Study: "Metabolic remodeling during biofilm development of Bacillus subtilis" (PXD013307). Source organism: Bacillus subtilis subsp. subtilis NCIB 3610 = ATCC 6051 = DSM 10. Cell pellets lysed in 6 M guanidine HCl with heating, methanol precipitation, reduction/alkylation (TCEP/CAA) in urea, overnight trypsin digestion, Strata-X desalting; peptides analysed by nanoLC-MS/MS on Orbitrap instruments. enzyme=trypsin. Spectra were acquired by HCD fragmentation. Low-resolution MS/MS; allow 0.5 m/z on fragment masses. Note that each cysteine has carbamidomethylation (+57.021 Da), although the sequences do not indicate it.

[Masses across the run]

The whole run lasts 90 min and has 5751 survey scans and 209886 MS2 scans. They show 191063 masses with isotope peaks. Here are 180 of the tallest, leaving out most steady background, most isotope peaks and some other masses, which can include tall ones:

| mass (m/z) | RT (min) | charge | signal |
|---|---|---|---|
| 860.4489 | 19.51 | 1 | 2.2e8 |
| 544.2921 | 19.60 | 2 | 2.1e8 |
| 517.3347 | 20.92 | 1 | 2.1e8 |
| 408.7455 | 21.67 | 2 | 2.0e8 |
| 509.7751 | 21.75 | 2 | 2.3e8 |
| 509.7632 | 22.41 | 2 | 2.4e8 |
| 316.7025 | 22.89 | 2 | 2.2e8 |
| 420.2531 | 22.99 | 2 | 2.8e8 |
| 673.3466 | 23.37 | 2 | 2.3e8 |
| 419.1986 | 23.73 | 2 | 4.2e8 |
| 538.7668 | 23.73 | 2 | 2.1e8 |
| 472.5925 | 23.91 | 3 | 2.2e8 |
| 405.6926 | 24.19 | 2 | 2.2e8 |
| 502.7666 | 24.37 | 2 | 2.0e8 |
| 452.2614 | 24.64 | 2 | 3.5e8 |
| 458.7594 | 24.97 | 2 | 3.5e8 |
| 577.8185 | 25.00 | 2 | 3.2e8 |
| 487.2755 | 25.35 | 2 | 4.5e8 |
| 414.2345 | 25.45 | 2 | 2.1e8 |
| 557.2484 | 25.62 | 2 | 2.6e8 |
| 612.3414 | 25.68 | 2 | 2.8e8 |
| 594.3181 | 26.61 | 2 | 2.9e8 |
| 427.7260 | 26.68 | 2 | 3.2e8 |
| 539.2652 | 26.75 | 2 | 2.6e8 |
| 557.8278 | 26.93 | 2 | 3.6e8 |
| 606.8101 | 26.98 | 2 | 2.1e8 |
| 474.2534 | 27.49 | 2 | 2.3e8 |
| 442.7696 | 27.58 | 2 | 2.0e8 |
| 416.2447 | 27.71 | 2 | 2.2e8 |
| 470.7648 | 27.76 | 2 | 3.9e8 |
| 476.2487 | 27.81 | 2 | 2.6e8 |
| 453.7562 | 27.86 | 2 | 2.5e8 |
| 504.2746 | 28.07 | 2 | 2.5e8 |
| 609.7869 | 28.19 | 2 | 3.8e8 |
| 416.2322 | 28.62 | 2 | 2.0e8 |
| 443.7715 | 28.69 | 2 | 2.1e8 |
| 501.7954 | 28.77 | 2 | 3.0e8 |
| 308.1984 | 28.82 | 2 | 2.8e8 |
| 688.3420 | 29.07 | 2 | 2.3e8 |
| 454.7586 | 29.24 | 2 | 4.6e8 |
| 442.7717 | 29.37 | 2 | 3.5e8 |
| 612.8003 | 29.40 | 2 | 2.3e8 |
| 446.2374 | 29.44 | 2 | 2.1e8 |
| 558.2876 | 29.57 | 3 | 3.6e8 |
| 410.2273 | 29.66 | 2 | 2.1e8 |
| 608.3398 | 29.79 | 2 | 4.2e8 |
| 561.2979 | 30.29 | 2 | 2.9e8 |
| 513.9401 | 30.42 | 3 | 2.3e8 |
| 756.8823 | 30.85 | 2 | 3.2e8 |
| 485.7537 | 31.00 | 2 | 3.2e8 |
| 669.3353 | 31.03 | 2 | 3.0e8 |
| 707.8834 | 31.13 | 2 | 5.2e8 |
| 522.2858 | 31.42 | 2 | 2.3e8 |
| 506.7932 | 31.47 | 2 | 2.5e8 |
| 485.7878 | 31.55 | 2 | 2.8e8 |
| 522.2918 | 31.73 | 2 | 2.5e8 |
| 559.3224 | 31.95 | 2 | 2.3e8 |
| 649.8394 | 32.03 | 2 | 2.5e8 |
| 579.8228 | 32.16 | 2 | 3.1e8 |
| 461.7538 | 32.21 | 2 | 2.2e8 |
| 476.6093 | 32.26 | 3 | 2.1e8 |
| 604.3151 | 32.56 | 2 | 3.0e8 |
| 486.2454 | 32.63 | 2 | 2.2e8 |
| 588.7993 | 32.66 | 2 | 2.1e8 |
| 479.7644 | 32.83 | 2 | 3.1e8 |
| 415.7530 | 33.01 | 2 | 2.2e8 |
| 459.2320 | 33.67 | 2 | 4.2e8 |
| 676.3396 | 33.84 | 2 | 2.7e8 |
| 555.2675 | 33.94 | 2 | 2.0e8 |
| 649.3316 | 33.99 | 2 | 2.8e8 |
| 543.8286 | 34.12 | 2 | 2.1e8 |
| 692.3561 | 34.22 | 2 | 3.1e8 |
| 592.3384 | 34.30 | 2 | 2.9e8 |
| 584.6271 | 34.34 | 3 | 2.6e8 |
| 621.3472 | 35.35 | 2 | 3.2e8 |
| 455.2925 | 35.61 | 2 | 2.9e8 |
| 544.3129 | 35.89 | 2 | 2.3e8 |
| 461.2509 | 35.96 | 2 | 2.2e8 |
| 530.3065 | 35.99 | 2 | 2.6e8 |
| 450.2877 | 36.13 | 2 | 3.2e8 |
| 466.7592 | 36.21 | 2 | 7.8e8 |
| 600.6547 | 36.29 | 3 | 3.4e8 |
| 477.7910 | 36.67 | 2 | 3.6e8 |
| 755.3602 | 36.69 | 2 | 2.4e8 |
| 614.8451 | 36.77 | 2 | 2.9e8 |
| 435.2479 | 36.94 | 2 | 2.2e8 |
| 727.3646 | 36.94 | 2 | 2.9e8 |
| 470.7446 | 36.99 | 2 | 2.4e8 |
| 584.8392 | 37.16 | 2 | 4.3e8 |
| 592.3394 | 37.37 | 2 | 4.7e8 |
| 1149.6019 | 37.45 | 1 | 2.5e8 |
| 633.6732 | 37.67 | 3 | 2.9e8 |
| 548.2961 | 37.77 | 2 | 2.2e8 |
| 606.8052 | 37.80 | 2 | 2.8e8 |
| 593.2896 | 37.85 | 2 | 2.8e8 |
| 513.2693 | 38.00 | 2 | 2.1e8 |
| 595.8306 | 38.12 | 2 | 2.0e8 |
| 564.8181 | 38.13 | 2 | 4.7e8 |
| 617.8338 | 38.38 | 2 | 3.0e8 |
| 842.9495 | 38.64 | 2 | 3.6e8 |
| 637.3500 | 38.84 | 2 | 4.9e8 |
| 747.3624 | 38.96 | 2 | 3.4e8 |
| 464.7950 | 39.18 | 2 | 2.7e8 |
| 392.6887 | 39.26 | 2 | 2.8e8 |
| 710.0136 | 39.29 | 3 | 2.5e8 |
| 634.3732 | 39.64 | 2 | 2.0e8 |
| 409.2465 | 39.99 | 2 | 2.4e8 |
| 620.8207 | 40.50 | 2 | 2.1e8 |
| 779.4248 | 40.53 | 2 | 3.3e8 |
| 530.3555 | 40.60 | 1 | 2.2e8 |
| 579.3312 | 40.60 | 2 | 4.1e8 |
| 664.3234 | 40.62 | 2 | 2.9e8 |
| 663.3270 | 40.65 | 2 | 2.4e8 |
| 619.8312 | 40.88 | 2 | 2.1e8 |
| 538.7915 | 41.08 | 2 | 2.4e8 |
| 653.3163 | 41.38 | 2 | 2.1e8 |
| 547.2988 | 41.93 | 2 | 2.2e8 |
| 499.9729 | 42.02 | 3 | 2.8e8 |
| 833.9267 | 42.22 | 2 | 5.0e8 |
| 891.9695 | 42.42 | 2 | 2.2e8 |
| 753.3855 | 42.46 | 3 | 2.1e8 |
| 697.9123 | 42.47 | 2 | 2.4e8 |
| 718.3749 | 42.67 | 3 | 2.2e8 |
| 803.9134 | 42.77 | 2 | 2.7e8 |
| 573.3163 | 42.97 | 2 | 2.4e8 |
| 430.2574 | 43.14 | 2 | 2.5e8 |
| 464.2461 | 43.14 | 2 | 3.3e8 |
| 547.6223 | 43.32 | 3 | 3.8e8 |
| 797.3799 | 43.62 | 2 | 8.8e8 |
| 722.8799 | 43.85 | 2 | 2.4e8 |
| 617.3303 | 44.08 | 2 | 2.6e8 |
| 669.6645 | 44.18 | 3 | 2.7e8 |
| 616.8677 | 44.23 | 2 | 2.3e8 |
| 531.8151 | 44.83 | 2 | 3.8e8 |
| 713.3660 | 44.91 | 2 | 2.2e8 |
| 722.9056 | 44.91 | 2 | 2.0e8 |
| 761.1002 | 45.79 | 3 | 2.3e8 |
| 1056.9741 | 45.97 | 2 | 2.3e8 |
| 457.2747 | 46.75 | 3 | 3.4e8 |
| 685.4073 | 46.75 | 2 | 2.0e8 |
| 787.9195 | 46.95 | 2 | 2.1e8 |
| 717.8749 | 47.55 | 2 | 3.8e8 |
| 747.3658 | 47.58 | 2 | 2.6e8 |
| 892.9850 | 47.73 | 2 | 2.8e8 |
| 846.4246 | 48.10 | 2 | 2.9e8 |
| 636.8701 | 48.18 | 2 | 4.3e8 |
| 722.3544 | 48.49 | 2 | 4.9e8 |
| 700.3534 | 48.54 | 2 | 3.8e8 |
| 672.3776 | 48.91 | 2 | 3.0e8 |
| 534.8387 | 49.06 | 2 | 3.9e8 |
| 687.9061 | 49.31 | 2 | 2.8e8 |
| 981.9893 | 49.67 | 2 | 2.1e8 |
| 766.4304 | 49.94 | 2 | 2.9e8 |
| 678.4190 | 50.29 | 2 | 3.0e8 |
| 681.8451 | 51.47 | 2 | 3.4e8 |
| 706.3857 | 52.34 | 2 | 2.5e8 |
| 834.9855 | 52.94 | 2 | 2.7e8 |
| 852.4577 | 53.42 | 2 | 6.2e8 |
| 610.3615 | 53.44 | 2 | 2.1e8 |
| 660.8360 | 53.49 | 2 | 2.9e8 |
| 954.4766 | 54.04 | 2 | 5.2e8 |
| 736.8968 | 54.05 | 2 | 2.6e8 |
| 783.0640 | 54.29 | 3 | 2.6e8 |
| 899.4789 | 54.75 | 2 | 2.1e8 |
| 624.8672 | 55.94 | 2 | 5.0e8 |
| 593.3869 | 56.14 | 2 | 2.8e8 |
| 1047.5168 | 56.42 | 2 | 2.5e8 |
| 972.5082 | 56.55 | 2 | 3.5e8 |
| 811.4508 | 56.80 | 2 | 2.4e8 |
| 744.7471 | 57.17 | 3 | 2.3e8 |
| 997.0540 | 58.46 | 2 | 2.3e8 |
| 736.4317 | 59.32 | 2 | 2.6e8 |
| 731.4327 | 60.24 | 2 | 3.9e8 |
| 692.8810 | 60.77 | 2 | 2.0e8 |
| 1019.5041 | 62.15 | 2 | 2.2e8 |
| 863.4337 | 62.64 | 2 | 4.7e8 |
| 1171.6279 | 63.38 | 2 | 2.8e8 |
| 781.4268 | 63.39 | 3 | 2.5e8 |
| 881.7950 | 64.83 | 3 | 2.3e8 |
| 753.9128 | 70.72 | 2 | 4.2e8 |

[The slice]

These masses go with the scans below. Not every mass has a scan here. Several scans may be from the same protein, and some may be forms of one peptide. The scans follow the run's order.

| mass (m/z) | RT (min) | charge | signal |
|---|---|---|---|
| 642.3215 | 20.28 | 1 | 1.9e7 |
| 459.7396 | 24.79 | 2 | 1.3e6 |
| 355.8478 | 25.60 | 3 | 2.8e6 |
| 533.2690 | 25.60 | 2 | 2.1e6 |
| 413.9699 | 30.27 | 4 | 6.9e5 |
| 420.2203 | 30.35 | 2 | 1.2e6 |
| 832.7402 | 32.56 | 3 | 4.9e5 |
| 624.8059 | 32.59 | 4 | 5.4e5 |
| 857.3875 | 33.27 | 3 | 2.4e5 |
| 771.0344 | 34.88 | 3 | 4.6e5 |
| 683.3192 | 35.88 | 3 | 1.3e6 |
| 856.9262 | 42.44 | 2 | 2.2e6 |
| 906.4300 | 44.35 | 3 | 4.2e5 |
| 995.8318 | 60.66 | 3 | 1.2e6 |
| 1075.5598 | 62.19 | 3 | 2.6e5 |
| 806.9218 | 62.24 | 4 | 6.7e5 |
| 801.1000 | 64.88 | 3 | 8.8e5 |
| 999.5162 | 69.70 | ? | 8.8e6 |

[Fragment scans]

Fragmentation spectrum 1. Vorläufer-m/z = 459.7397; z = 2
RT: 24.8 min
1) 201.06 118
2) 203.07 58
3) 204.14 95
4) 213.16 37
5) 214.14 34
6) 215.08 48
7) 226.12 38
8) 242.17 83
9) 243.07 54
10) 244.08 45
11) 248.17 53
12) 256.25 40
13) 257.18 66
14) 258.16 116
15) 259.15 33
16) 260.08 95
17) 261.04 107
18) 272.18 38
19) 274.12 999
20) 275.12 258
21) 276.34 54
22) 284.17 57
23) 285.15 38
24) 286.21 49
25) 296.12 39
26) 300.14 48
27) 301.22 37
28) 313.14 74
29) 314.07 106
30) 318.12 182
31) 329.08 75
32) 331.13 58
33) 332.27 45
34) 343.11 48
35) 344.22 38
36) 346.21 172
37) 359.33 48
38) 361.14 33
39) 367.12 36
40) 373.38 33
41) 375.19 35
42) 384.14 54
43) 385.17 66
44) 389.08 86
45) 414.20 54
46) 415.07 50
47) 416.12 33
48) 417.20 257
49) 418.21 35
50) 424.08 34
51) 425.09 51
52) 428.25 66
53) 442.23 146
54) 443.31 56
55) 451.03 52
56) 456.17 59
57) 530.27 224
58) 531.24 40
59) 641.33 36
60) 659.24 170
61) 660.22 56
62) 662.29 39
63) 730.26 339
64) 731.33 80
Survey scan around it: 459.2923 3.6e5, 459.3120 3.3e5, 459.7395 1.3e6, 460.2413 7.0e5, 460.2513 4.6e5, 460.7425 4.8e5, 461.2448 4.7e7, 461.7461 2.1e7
Ranking:
1. GMAEIAAAGK [almost certain, 99%]
Protein: Allantoinase (allB, O32137)
Ions assigned:
mz,ion
204.14,y2
242.17,b3-H2O
258.16,y3-NH3
260.08,b3
275.12,y3
346.21,y4
361.14,a4
389.08,b4
417.20,y5
418.21,y5 13C
530.27,y6
531.24,y6 13C
641.33,y7-H2O
659.24,y7
660.22,y7 13C
730.26,y8
731.33,y8 13C

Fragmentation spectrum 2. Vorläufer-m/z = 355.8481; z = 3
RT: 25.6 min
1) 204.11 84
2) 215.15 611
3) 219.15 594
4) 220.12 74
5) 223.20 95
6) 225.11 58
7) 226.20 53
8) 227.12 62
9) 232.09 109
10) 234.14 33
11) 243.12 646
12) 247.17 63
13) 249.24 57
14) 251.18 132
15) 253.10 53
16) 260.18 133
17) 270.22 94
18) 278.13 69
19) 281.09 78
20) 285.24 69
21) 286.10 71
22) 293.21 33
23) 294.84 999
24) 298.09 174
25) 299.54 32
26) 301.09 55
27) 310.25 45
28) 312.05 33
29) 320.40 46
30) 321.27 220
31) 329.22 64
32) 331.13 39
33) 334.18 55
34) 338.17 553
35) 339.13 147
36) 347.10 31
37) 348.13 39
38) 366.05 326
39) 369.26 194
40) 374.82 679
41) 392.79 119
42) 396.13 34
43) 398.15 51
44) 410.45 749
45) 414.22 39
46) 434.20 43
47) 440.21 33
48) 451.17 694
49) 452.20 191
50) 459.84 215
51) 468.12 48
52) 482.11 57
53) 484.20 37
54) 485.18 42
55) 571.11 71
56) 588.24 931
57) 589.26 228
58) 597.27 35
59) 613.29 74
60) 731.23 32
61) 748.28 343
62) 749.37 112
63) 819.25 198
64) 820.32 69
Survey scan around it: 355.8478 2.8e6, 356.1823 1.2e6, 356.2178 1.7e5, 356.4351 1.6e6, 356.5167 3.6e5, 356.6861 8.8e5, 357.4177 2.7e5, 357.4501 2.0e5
Ranking:
1. FVACHLYR [almost certain, 99%]
Protein: Putative oligopeptide transport ATP-binding protein YkfD (ykfD, C0SP98)
Ions assigned:
mz,ion
219.15,a2
247.17,b2
294.84,y4++
338.17,y2
374.82,y5++
410.45,y6++
434.20,y3-NH3
451.17,y3
452.20,y3 13C
459.84,y7++
588.24,y4
589.26,y4 13C
748.28,y5
749.37,y5 13C
819.25,y6
820.32,y6 13C

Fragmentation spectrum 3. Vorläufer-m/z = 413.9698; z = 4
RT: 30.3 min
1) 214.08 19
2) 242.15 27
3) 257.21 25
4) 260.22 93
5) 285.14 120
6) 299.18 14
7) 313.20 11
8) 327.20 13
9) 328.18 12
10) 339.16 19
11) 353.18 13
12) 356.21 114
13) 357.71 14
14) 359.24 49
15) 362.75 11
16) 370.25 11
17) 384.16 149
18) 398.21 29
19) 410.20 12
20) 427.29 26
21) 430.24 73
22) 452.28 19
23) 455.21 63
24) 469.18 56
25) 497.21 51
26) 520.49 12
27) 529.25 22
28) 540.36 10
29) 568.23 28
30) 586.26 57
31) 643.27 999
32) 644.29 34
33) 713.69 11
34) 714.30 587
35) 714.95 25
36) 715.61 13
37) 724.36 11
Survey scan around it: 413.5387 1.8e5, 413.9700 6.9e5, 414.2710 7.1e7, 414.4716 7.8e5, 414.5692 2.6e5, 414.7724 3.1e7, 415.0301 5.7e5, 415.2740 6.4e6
Ranking:
1. VTGCPVHFVHISTAK [about even, 60%]
Protein: Allantoinase (allB, O32137), if the peptide is right
Ions assigned:
mz,ion
260.22,y5++
497.21,b5-H2O
586.26,a6

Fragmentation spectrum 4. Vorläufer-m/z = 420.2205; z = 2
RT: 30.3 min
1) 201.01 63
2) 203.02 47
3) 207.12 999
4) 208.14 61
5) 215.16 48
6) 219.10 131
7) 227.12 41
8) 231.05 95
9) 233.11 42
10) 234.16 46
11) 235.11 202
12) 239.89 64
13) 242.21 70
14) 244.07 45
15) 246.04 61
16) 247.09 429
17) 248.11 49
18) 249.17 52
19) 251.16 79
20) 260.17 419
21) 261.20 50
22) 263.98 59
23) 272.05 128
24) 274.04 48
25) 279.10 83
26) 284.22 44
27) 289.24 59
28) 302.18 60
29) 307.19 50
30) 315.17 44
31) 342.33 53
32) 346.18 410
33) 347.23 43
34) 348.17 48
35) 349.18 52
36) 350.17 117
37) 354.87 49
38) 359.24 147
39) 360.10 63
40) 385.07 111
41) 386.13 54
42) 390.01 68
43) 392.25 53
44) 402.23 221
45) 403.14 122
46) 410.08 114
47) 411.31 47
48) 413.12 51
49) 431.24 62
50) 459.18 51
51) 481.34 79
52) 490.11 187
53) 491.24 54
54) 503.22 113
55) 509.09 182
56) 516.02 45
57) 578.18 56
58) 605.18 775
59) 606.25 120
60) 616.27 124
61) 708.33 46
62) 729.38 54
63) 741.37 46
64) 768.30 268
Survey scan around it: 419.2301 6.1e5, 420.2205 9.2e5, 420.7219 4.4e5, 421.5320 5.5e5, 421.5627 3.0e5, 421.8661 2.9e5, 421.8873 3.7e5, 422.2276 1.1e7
Ranking:
1. AYDMVIK [almost certain, 99%]
Protein: Allantoinase (allB, O32137)
Ions assigned:
mz,ion
207.12,a2
235.11,b2
242.21,y2-H2O
260.17,y2
350.17,b3
359.24,y3
385.07,y6++
490.11,y4
491.24,y4 13C
605.18,y5
606.25,y5 13C
768.30,y6

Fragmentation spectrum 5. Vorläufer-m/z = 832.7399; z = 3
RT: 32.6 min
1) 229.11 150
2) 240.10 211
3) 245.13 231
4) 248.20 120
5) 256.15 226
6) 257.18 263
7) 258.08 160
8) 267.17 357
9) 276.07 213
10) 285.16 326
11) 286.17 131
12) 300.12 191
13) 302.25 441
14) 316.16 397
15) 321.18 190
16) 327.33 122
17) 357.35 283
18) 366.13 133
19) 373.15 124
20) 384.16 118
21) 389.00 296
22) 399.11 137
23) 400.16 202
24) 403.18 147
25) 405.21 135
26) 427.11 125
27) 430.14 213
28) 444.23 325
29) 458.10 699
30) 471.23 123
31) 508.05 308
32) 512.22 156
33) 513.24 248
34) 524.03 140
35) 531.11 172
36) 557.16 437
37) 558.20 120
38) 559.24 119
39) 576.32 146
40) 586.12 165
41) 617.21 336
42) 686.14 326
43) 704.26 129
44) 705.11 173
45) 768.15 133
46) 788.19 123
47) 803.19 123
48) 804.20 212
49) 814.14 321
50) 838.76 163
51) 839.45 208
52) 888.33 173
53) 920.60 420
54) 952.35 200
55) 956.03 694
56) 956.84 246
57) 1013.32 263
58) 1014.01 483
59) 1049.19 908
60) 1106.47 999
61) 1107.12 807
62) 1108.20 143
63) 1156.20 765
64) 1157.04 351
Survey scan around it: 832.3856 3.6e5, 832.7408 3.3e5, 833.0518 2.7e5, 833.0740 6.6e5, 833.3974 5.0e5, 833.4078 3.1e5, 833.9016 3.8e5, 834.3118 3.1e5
Ranking:
1. GKVDADAYAASRPEEAEVEAVYR [almost certain, 99%]
Protein: Allantoinase (allB, O32137)
Ions assigned:
mz,ion
285.16,b3
400.16,b4
471.23,b5
508.05,y4
512.22,y13+++
586.12,b6
768.15,y13++
803.19,y14++ or b8-NH3
838.76,y15++
920.60,y16++
956.03,y17++
1013.32,y18++
1049.19,y19++ or b11
1106.47,y20++
1156.20,y21++

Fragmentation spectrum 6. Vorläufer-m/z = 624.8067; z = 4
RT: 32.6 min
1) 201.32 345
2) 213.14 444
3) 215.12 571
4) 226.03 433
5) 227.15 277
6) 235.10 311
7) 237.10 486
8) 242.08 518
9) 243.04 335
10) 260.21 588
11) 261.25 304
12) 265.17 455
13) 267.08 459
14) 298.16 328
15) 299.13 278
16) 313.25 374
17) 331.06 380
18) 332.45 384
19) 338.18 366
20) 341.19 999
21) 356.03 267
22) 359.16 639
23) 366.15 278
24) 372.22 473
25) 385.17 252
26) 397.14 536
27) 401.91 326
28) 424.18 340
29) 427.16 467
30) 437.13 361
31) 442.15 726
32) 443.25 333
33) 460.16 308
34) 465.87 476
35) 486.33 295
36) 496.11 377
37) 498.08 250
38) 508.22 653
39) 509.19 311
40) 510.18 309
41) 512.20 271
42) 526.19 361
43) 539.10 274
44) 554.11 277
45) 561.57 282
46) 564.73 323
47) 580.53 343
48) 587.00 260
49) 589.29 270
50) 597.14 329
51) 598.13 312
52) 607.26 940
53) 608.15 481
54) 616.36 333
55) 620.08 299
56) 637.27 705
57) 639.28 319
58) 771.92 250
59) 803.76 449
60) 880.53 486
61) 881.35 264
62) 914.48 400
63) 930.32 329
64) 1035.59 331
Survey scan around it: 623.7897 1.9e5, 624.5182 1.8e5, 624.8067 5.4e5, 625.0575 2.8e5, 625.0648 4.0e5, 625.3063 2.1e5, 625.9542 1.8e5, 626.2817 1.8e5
Ranking:
1. GKVDADAYAASRPEEAEVEAVYR [highly likely, 90%]
Protein: Allantoinase (allB, O32137)
Ions assigned:
mz,ion
338.18,y2
437.13,y3
508.22,y4
637.27,y5
771.92,b15-H2O++
803.76,y14++
930.32,b18++

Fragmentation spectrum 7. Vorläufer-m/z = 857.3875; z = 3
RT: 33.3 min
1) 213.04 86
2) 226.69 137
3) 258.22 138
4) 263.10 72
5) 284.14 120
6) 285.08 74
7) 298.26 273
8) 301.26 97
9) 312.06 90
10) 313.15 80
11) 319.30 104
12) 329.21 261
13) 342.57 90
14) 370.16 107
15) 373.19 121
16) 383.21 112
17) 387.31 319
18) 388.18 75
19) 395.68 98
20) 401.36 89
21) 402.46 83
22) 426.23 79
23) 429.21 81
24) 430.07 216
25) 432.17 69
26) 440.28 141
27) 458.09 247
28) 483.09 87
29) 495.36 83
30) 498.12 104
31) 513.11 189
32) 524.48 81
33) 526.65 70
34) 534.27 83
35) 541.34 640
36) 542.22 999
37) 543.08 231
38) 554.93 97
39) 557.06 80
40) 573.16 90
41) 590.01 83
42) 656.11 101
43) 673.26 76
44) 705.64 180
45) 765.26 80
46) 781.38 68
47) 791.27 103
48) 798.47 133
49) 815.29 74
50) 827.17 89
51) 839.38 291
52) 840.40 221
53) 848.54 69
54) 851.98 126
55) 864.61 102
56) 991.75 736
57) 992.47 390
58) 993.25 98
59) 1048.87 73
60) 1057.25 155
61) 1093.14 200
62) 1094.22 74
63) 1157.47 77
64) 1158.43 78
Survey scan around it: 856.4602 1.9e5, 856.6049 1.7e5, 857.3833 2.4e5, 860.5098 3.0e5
Ranking:
1. CPEAMPECGESRPQLQEIEPGR [highly likely, 90%]
Protein: Putative oligopeptide transport ATP-binding protein YkfD (ykfD, C0SP98)
Ions assigned:
mz,ion
258.22,b2
329.21,y3
387.31,b3
388.18,b3 13C
440.28,y4-H2O or b4-H2O
458.09,b4 or y4
705.64,y12++
798.47,y14++
991.75,y17++
1057.25,y18++ or b18++
1157.47,y20++

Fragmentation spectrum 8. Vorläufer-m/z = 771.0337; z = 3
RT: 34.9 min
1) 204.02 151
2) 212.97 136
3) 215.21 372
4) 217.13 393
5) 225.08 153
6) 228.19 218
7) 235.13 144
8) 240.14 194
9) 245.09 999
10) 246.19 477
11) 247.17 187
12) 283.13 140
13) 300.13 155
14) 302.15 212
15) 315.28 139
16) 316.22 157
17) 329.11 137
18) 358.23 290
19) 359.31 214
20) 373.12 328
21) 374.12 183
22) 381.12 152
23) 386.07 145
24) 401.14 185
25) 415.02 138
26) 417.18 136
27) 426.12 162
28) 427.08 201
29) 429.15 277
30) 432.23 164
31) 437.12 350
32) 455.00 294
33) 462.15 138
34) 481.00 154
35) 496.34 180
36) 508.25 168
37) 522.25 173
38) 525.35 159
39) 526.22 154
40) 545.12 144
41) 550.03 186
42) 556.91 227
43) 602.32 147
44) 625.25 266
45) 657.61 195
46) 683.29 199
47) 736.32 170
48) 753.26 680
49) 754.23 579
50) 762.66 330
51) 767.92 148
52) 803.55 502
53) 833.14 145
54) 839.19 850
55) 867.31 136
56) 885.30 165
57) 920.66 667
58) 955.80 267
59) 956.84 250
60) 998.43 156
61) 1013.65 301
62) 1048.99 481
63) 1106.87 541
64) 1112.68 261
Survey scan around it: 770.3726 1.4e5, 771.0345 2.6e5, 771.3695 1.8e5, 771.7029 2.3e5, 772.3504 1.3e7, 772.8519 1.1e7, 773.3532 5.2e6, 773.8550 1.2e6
Relative to scan 6, this peptide measures about 185.12 Da lighter. The peaks in common include scan 6's y3, y4 and y14++.
Ranking:
1. VDADAYAASRPEEAEVEAVYR [almost certain, 99%]
Protein: Allantoinase (allB, O32137)
Ions assigned:
mz,ion
215.21,b2
401.14,b4
437.12,y3
508.25,y4
736.32,y6
767.92,y13++
803.55,y14++
839.19,y15++
920.66,y16++
1013.65,y18++
1048.99,y19++
1106.87,y20++

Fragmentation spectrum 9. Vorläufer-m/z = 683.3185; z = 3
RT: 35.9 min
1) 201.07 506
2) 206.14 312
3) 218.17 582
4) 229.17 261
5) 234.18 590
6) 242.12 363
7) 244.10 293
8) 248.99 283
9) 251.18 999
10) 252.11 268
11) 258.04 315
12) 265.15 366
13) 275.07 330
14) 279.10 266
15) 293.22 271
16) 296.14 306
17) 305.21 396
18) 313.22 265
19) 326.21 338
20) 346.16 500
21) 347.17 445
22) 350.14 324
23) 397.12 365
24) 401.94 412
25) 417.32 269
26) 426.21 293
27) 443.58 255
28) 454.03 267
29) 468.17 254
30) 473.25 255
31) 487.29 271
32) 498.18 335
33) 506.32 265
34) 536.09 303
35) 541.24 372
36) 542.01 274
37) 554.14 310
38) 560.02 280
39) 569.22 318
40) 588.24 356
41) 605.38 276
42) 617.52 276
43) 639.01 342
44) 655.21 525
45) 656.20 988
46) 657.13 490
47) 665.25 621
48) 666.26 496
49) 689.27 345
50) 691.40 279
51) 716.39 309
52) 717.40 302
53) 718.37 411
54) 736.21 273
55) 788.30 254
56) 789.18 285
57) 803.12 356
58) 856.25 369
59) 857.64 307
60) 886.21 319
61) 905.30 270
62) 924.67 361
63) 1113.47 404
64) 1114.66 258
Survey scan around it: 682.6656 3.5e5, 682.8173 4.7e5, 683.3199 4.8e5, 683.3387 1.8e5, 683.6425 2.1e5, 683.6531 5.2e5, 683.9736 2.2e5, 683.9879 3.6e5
Ranking:
1. SIYEGHTFPCSISATYSK [almost certain, 98%]
Protein: Allantoinase (allB, O32137)
Ions assigned:
mz,ion
201.07,b2
234.18,y2
346.16,b3-H2O
397.12,y3
468.17,b8++
498.18,y4
569.22,y5
656.20,y6
657.13,y6 13C
788.30,b7
856.25,y8
924.67,y16++
1113.47,y10
1114.66,y10 13C

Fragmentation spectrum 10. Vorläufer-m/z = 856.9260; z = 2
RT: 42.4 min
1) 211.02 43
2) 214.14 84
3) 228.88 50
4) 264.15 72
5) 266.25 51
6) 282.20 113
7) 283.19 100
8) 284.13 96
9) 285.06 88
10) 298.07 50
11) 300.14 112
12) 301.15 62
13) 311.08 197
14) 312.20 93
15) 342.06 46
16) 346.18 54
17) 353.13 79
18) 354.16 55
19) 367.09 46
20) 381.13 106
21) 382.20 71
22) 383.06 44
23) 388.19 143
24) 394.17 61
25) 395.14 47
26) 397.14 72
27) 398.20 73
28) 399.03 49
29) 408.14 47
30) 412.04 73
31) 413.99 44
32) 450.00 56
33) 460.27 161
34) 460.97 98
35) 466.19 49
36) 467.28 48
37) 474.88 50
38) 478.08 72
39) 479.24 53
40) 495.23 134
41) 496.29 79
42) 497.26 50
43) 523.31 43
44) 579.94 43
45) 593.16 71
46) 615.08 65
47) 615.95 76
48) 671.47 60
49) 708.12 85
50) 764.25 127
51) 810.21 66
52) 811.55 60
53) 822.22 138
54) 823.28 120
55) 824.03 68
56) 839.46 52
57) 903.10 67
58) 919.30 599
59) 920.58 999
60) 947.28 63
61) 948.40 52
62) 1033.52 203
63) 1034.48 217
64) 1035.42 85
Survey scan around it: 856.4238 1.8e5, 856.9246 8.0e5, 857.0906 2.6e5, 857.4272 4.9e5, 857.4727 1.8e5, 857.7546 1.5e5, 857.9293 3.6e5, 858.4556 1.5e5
Ranking:
1. GELPSPVNPPSGCVFR [highly likely, 90%]
Protein: Putative oligopeptide transport ATP-binding protein YkfD (ykfD, C0SP98)
Ions assigned:
mz,ion
282.20,b3-H2O
300.14,b3
397.14,b4
460.27,y8++
466.19,b5-H2O
708.12,y6-NH3
764.25,y14++
822.22,y7
919.30,y8
1033.52,y9

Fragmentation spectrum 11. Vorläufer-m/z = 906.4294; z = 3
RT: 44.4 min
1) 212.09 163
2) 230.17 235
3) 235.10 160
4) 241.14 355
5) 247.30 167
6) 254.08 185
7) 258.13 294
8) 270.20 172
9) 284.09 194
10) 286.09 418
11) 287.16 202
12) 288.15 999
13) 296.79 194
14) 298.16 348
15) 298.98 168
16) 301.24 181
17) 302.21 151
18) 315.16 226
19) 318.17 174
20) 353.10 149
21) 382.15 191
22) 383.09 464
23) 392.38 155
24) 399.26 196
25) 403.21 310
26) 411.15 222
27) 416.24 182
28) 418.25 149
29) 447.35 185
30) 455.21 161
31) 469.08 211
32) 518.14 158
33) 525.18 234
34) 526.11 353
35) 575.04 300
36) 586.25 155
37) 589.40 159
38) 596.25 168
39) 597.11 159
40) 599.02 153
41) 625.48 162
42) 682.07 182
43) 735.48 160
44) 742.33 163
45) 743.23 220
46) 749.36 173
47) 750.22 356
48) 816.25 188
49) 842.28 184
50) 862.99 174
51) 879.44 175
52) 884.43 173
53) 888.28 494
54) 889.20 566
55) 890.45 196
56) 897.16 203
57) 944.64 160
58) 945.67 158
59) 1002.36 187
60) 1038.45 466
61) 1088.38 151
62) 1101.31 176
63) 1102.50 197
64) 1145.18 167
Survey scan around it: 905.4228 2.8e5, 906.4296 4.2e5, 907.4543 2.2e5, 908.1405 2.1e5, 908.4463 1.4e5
Ranking:
1. QEGLDVSVETCPHYVLFSHDDLR at M+1 [almost certain, 99%]
Protein: Allantoinase (allB, O32137)
Ions assigned:
mz,ion
230.17,a2
258.13,b2
270.20,y2-H2O
288.15,y2
315.16,b3
403.21,y3
411.15,b4-NH3
518.14,y4
525.18,b5-H2O
742.33,y6
750.22,y12++
1002.36,y8
1038.45,y17++
1145.18,y19++

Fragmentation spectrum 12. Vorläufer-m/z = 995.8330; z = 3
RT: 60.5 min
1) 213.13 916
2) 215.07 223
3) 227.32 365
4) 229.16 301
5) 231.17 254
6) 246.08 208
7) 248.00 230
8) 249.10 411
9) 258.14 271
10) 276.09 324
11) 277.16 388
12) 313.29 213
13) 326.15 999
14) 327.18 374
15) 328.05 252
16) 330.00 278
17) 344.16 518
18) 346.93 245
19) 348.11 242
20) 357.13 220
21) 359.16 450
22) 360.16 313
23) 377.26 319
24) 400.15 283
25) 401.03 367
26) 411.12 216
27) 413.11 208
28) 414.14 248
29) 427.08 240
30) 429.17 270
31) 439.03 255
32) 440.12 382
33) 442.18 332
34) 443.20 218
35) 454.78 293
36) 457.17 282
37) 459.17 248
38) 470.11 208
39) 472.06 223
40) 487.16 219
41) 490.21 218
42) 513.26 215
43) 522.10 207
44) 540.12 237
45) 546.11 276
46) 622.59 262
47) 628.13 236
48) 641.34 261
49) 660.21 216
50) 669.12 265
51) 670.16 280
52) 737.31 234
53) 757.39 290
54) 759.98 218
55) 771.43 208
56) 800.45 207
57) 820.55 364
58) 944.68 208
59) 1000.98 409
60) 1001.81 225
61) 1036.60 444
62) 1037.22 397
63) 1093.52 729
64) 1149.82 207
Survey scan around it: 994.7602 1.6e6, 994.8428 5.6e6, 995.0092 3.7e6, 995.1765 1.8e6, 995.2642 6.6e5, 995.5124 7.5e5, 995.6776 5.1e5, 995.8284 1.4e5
Ranking:
1. ETLIETLIAGDIDMVSSDHSPCRPSLK at M+1 [highly likely, 90%]
Protein: Allantoinase (allB, O32137)
Ions assigned:
mz,ion
213.13,b2-H2O
231.17,b2
326.15,b3-H2O
344.16,b3
429.17,y7++ or a4
457.17,b4
800.45,b7
944.68,y8
1000.98,y18++
1036.60,y19++
1093.52,y20++
1149.82,y21++

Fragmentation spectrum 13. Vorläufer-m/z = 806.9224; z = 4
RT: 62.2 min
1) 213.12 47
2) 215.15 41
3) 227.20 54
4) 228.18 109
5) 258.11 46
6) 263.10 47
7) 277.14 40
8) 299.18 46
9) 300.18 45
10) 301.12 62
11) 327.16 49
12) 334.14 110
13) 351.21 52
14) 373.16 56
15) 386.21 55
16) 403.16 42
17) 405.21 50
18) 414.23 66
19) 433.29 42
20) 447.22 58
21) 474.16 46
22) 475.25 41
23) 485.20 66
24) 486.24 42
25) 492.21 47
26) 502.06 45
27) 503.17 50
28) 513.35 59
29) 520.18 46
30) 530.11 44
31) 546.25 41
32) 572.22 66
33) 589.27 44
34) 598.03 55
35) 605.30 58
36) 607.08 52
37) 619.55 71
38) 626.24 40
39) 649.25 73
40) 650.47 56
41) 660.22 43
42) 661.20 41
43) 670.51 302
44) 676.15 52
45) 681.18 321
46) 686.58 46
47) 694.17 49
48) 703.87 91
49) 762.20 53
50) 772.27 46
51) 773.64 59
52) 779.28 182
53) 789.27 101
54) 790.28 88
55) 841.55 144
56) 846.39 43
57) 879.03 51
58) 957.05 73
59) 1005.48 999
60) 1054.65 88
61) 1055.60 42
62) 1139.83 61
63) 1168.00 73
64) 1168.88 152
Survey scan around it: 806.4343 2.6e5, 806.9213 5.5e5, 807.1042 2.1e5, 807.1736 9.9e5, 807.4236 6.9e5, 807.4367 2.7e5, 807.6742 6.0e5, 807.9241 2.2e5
Ranking:
1. SAVDFALWGGLVPGHIEDIRPMAEAGAIGFK [highly likely, 90%]
Protein: Allantoinase (allB, O32137)
Ions assigned:
mz,ion
258.11,b3
334.14,y3-NH3
351.21,y3
373.16,b4
520.18,b5
670.51,y19+++
681.18,y13++
703.87,y20+++
779.28,y23+++
841.55,y24+++
1005.48,y19++
1054.65,y20++
1139.83,y22++

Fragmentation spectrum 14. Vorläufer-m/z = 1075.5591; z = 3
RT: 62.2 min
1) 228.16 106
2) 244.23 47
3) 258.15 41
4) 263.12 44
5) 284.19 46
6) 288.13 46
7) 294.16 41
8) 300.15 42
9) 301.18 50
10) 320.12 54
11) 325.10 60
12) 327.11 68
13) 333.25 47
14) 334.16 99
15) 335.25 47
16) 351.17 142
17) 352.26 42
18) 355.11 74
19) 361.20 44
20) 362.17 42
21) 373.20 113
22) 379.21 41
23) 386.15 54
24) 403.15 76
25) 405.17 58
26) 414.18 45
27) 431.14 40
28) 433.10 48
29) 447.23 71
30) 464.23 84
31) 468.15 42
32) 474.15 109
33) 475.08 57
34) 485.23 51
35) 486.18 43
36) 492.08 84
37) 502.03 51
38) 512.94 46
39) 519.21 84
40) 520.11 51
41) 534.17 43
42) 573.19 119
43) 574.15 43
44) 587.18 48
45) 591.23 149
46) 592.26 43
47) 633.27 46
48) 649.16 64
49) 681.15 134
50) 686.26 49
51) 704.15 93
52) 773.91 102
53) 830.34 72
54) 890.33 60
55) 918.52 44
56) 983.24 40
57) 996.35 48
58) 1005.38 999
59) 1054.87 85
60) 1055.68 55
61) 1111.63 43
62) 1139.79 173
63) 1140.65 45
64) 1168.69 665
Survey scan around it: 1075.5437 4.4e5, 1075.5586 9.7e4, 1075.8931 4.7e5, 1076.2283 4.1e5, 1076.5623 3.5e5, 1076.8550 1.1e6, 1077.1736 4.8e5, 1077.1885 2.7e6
Same neutral mass as scan 13, at another charge and at about the same time. Recurring here: scan 13's b3, b4, y3, y13++, y19++, y20++ and y22++.
Ranking:
1. SAVDFALWGGLVPGHIEDIRPMAEAGAIGFK [highly likely, 90%]
Protein: Allantoinase (allB, O32137)
Ions assigned:
mz,ion
258.15,b3
294.16,y2
334.16,y3-NH3
351.17,y3
352.26,y3 13C
355.11,b4-H2O
373.20,b4
447.23,y4-NH3
464.23,y4
474.15,b9++
573.19,b6-H2O
574.15,b6-H2O 13C
591.23,b6
681.15,y13++
890.33,b8
1005.38,y19++
1054.87,y20++
1139.79,y22++

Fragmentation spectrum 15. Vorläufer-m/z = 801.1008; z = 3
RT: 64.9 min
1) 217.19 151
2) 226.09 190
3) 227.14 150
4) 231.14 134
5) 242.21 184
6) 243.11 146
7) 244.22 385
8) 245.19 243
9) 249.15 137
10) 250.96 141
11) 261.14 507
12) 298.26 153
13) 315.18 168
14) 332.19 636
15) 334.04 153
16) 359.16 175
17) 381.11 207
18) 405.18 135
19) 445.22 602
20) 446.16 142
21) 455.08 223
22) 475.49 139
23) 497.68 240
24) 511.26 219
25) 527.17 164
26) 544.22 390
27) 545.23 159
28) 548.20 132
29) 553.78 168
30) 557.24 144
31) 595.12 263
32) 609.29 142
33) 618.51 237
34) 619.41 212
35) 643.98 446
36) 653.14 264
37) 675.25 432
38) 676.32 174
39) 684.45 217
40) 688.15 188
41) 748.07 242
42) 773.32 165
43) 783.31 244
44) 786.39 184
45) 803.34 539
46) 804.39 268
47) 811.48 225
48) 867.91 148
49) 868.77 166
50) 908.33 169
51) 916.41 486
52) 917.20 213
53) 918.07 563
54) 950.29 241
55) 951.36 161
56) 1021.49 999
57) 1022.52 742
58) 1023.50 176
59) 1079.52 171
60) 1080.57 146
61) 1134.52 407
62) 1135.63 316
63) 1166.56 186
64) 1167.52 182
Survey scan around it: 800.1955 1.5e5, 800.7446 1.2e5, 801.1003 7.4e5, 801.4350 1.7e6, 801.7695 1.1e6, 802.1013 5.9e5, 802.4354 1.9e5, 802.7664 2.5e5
Ranking:
1. ILALHAESDAITSYLQMVLANK [almost certain, 99%]
Protein: Allantoinase (allB, O32137)
Ions assigned:
mz,ion
261.14,y2
298.26,b3
332.19,y3
445.22,y4
446.16,y4 13C
511.26,b10++
544.22,y5
545.23,y5 13C
548.20,b5
609.29,b12-H2O++
618.51,b12++
675.25,y6
676.32,y6 13C
803.34,y7
804.39,y7 13C
916.41,y8
1021.49,b10
1022.52,b10 13C
1079.52,y9
1080.57,y9 13C
1134.52,b11
1135.63,b11 13C
1166.56,y10

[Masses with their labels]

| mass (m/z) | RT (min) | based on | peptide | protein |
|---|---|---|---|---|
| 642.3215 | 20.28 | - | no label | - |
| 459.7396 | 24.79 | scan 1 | GMAEIAAAGK | allB |
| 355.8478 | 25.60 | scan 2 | FVACHLYR | ykfD |
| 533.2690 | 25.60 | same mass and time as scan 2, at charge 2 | FVACHLYR | ykfD |
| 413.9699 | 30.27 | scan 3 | VTGCPVHFVHISTAK (uncertain) | allB, if the peptide is right |
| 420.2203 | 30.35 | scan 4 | AYDMVIK | allB |
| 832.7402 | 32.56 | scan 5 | GKVDADAYAASRPEEAEVEAVYR | allB |
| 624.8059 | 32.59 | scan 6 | GKVDADAYAASRPEEAEVEAVYR | allB |
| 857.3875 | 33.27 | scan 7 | CPEAMPECGESRPQLQEIEPGR | ykfD |
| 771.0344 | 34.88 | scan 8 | VDADAYAASRPEEAEVEAVYR | allB |
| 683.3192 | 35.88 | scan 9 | SIYEGHTFPCSISATYSK | allB |
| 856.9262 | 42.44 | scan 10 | GELPSPVNPPSGCVFR | ykfD |
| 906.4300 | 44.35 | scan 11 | QEGLDVSVETCPHYVLFSHDDLR at M+1 | allB |
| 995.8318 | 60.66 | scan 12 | ETLIETLIAGDIDMVSSDHSPCRPSLK at M+1 | allB |
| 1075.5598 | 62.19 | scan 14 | SAVDFALWGGLVPGHIEDIRPMAEAGAIGFK | allB |
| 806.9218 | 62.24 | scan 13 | SAVDFALWGGLVPGHIEDIRPMAEAGAIGFK | allB |
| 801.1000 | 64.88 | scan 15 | ILALHAESDAITSYLQMVLANK | allB |
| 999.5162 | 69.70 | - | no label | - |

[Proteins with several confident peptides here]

- Scans 1, 4, 5, 6, 8, 9, 11, 12, 13, 14 and 15: 9 peptides of Allantoinase (allB, O32137). These scans cover residues 2-8, 117-147, 169-223, 254-276, 295-321 and 407-424 of its 446 residues. Scan 3 may belong here too.
- Scans 2, 7 and 10: 3 peptides of Putative oligopeptide transport ATP-binding protein YkfD (ykfD, C0SP98). These scans cover residues 273-288 and 291-320 of its 329 residues.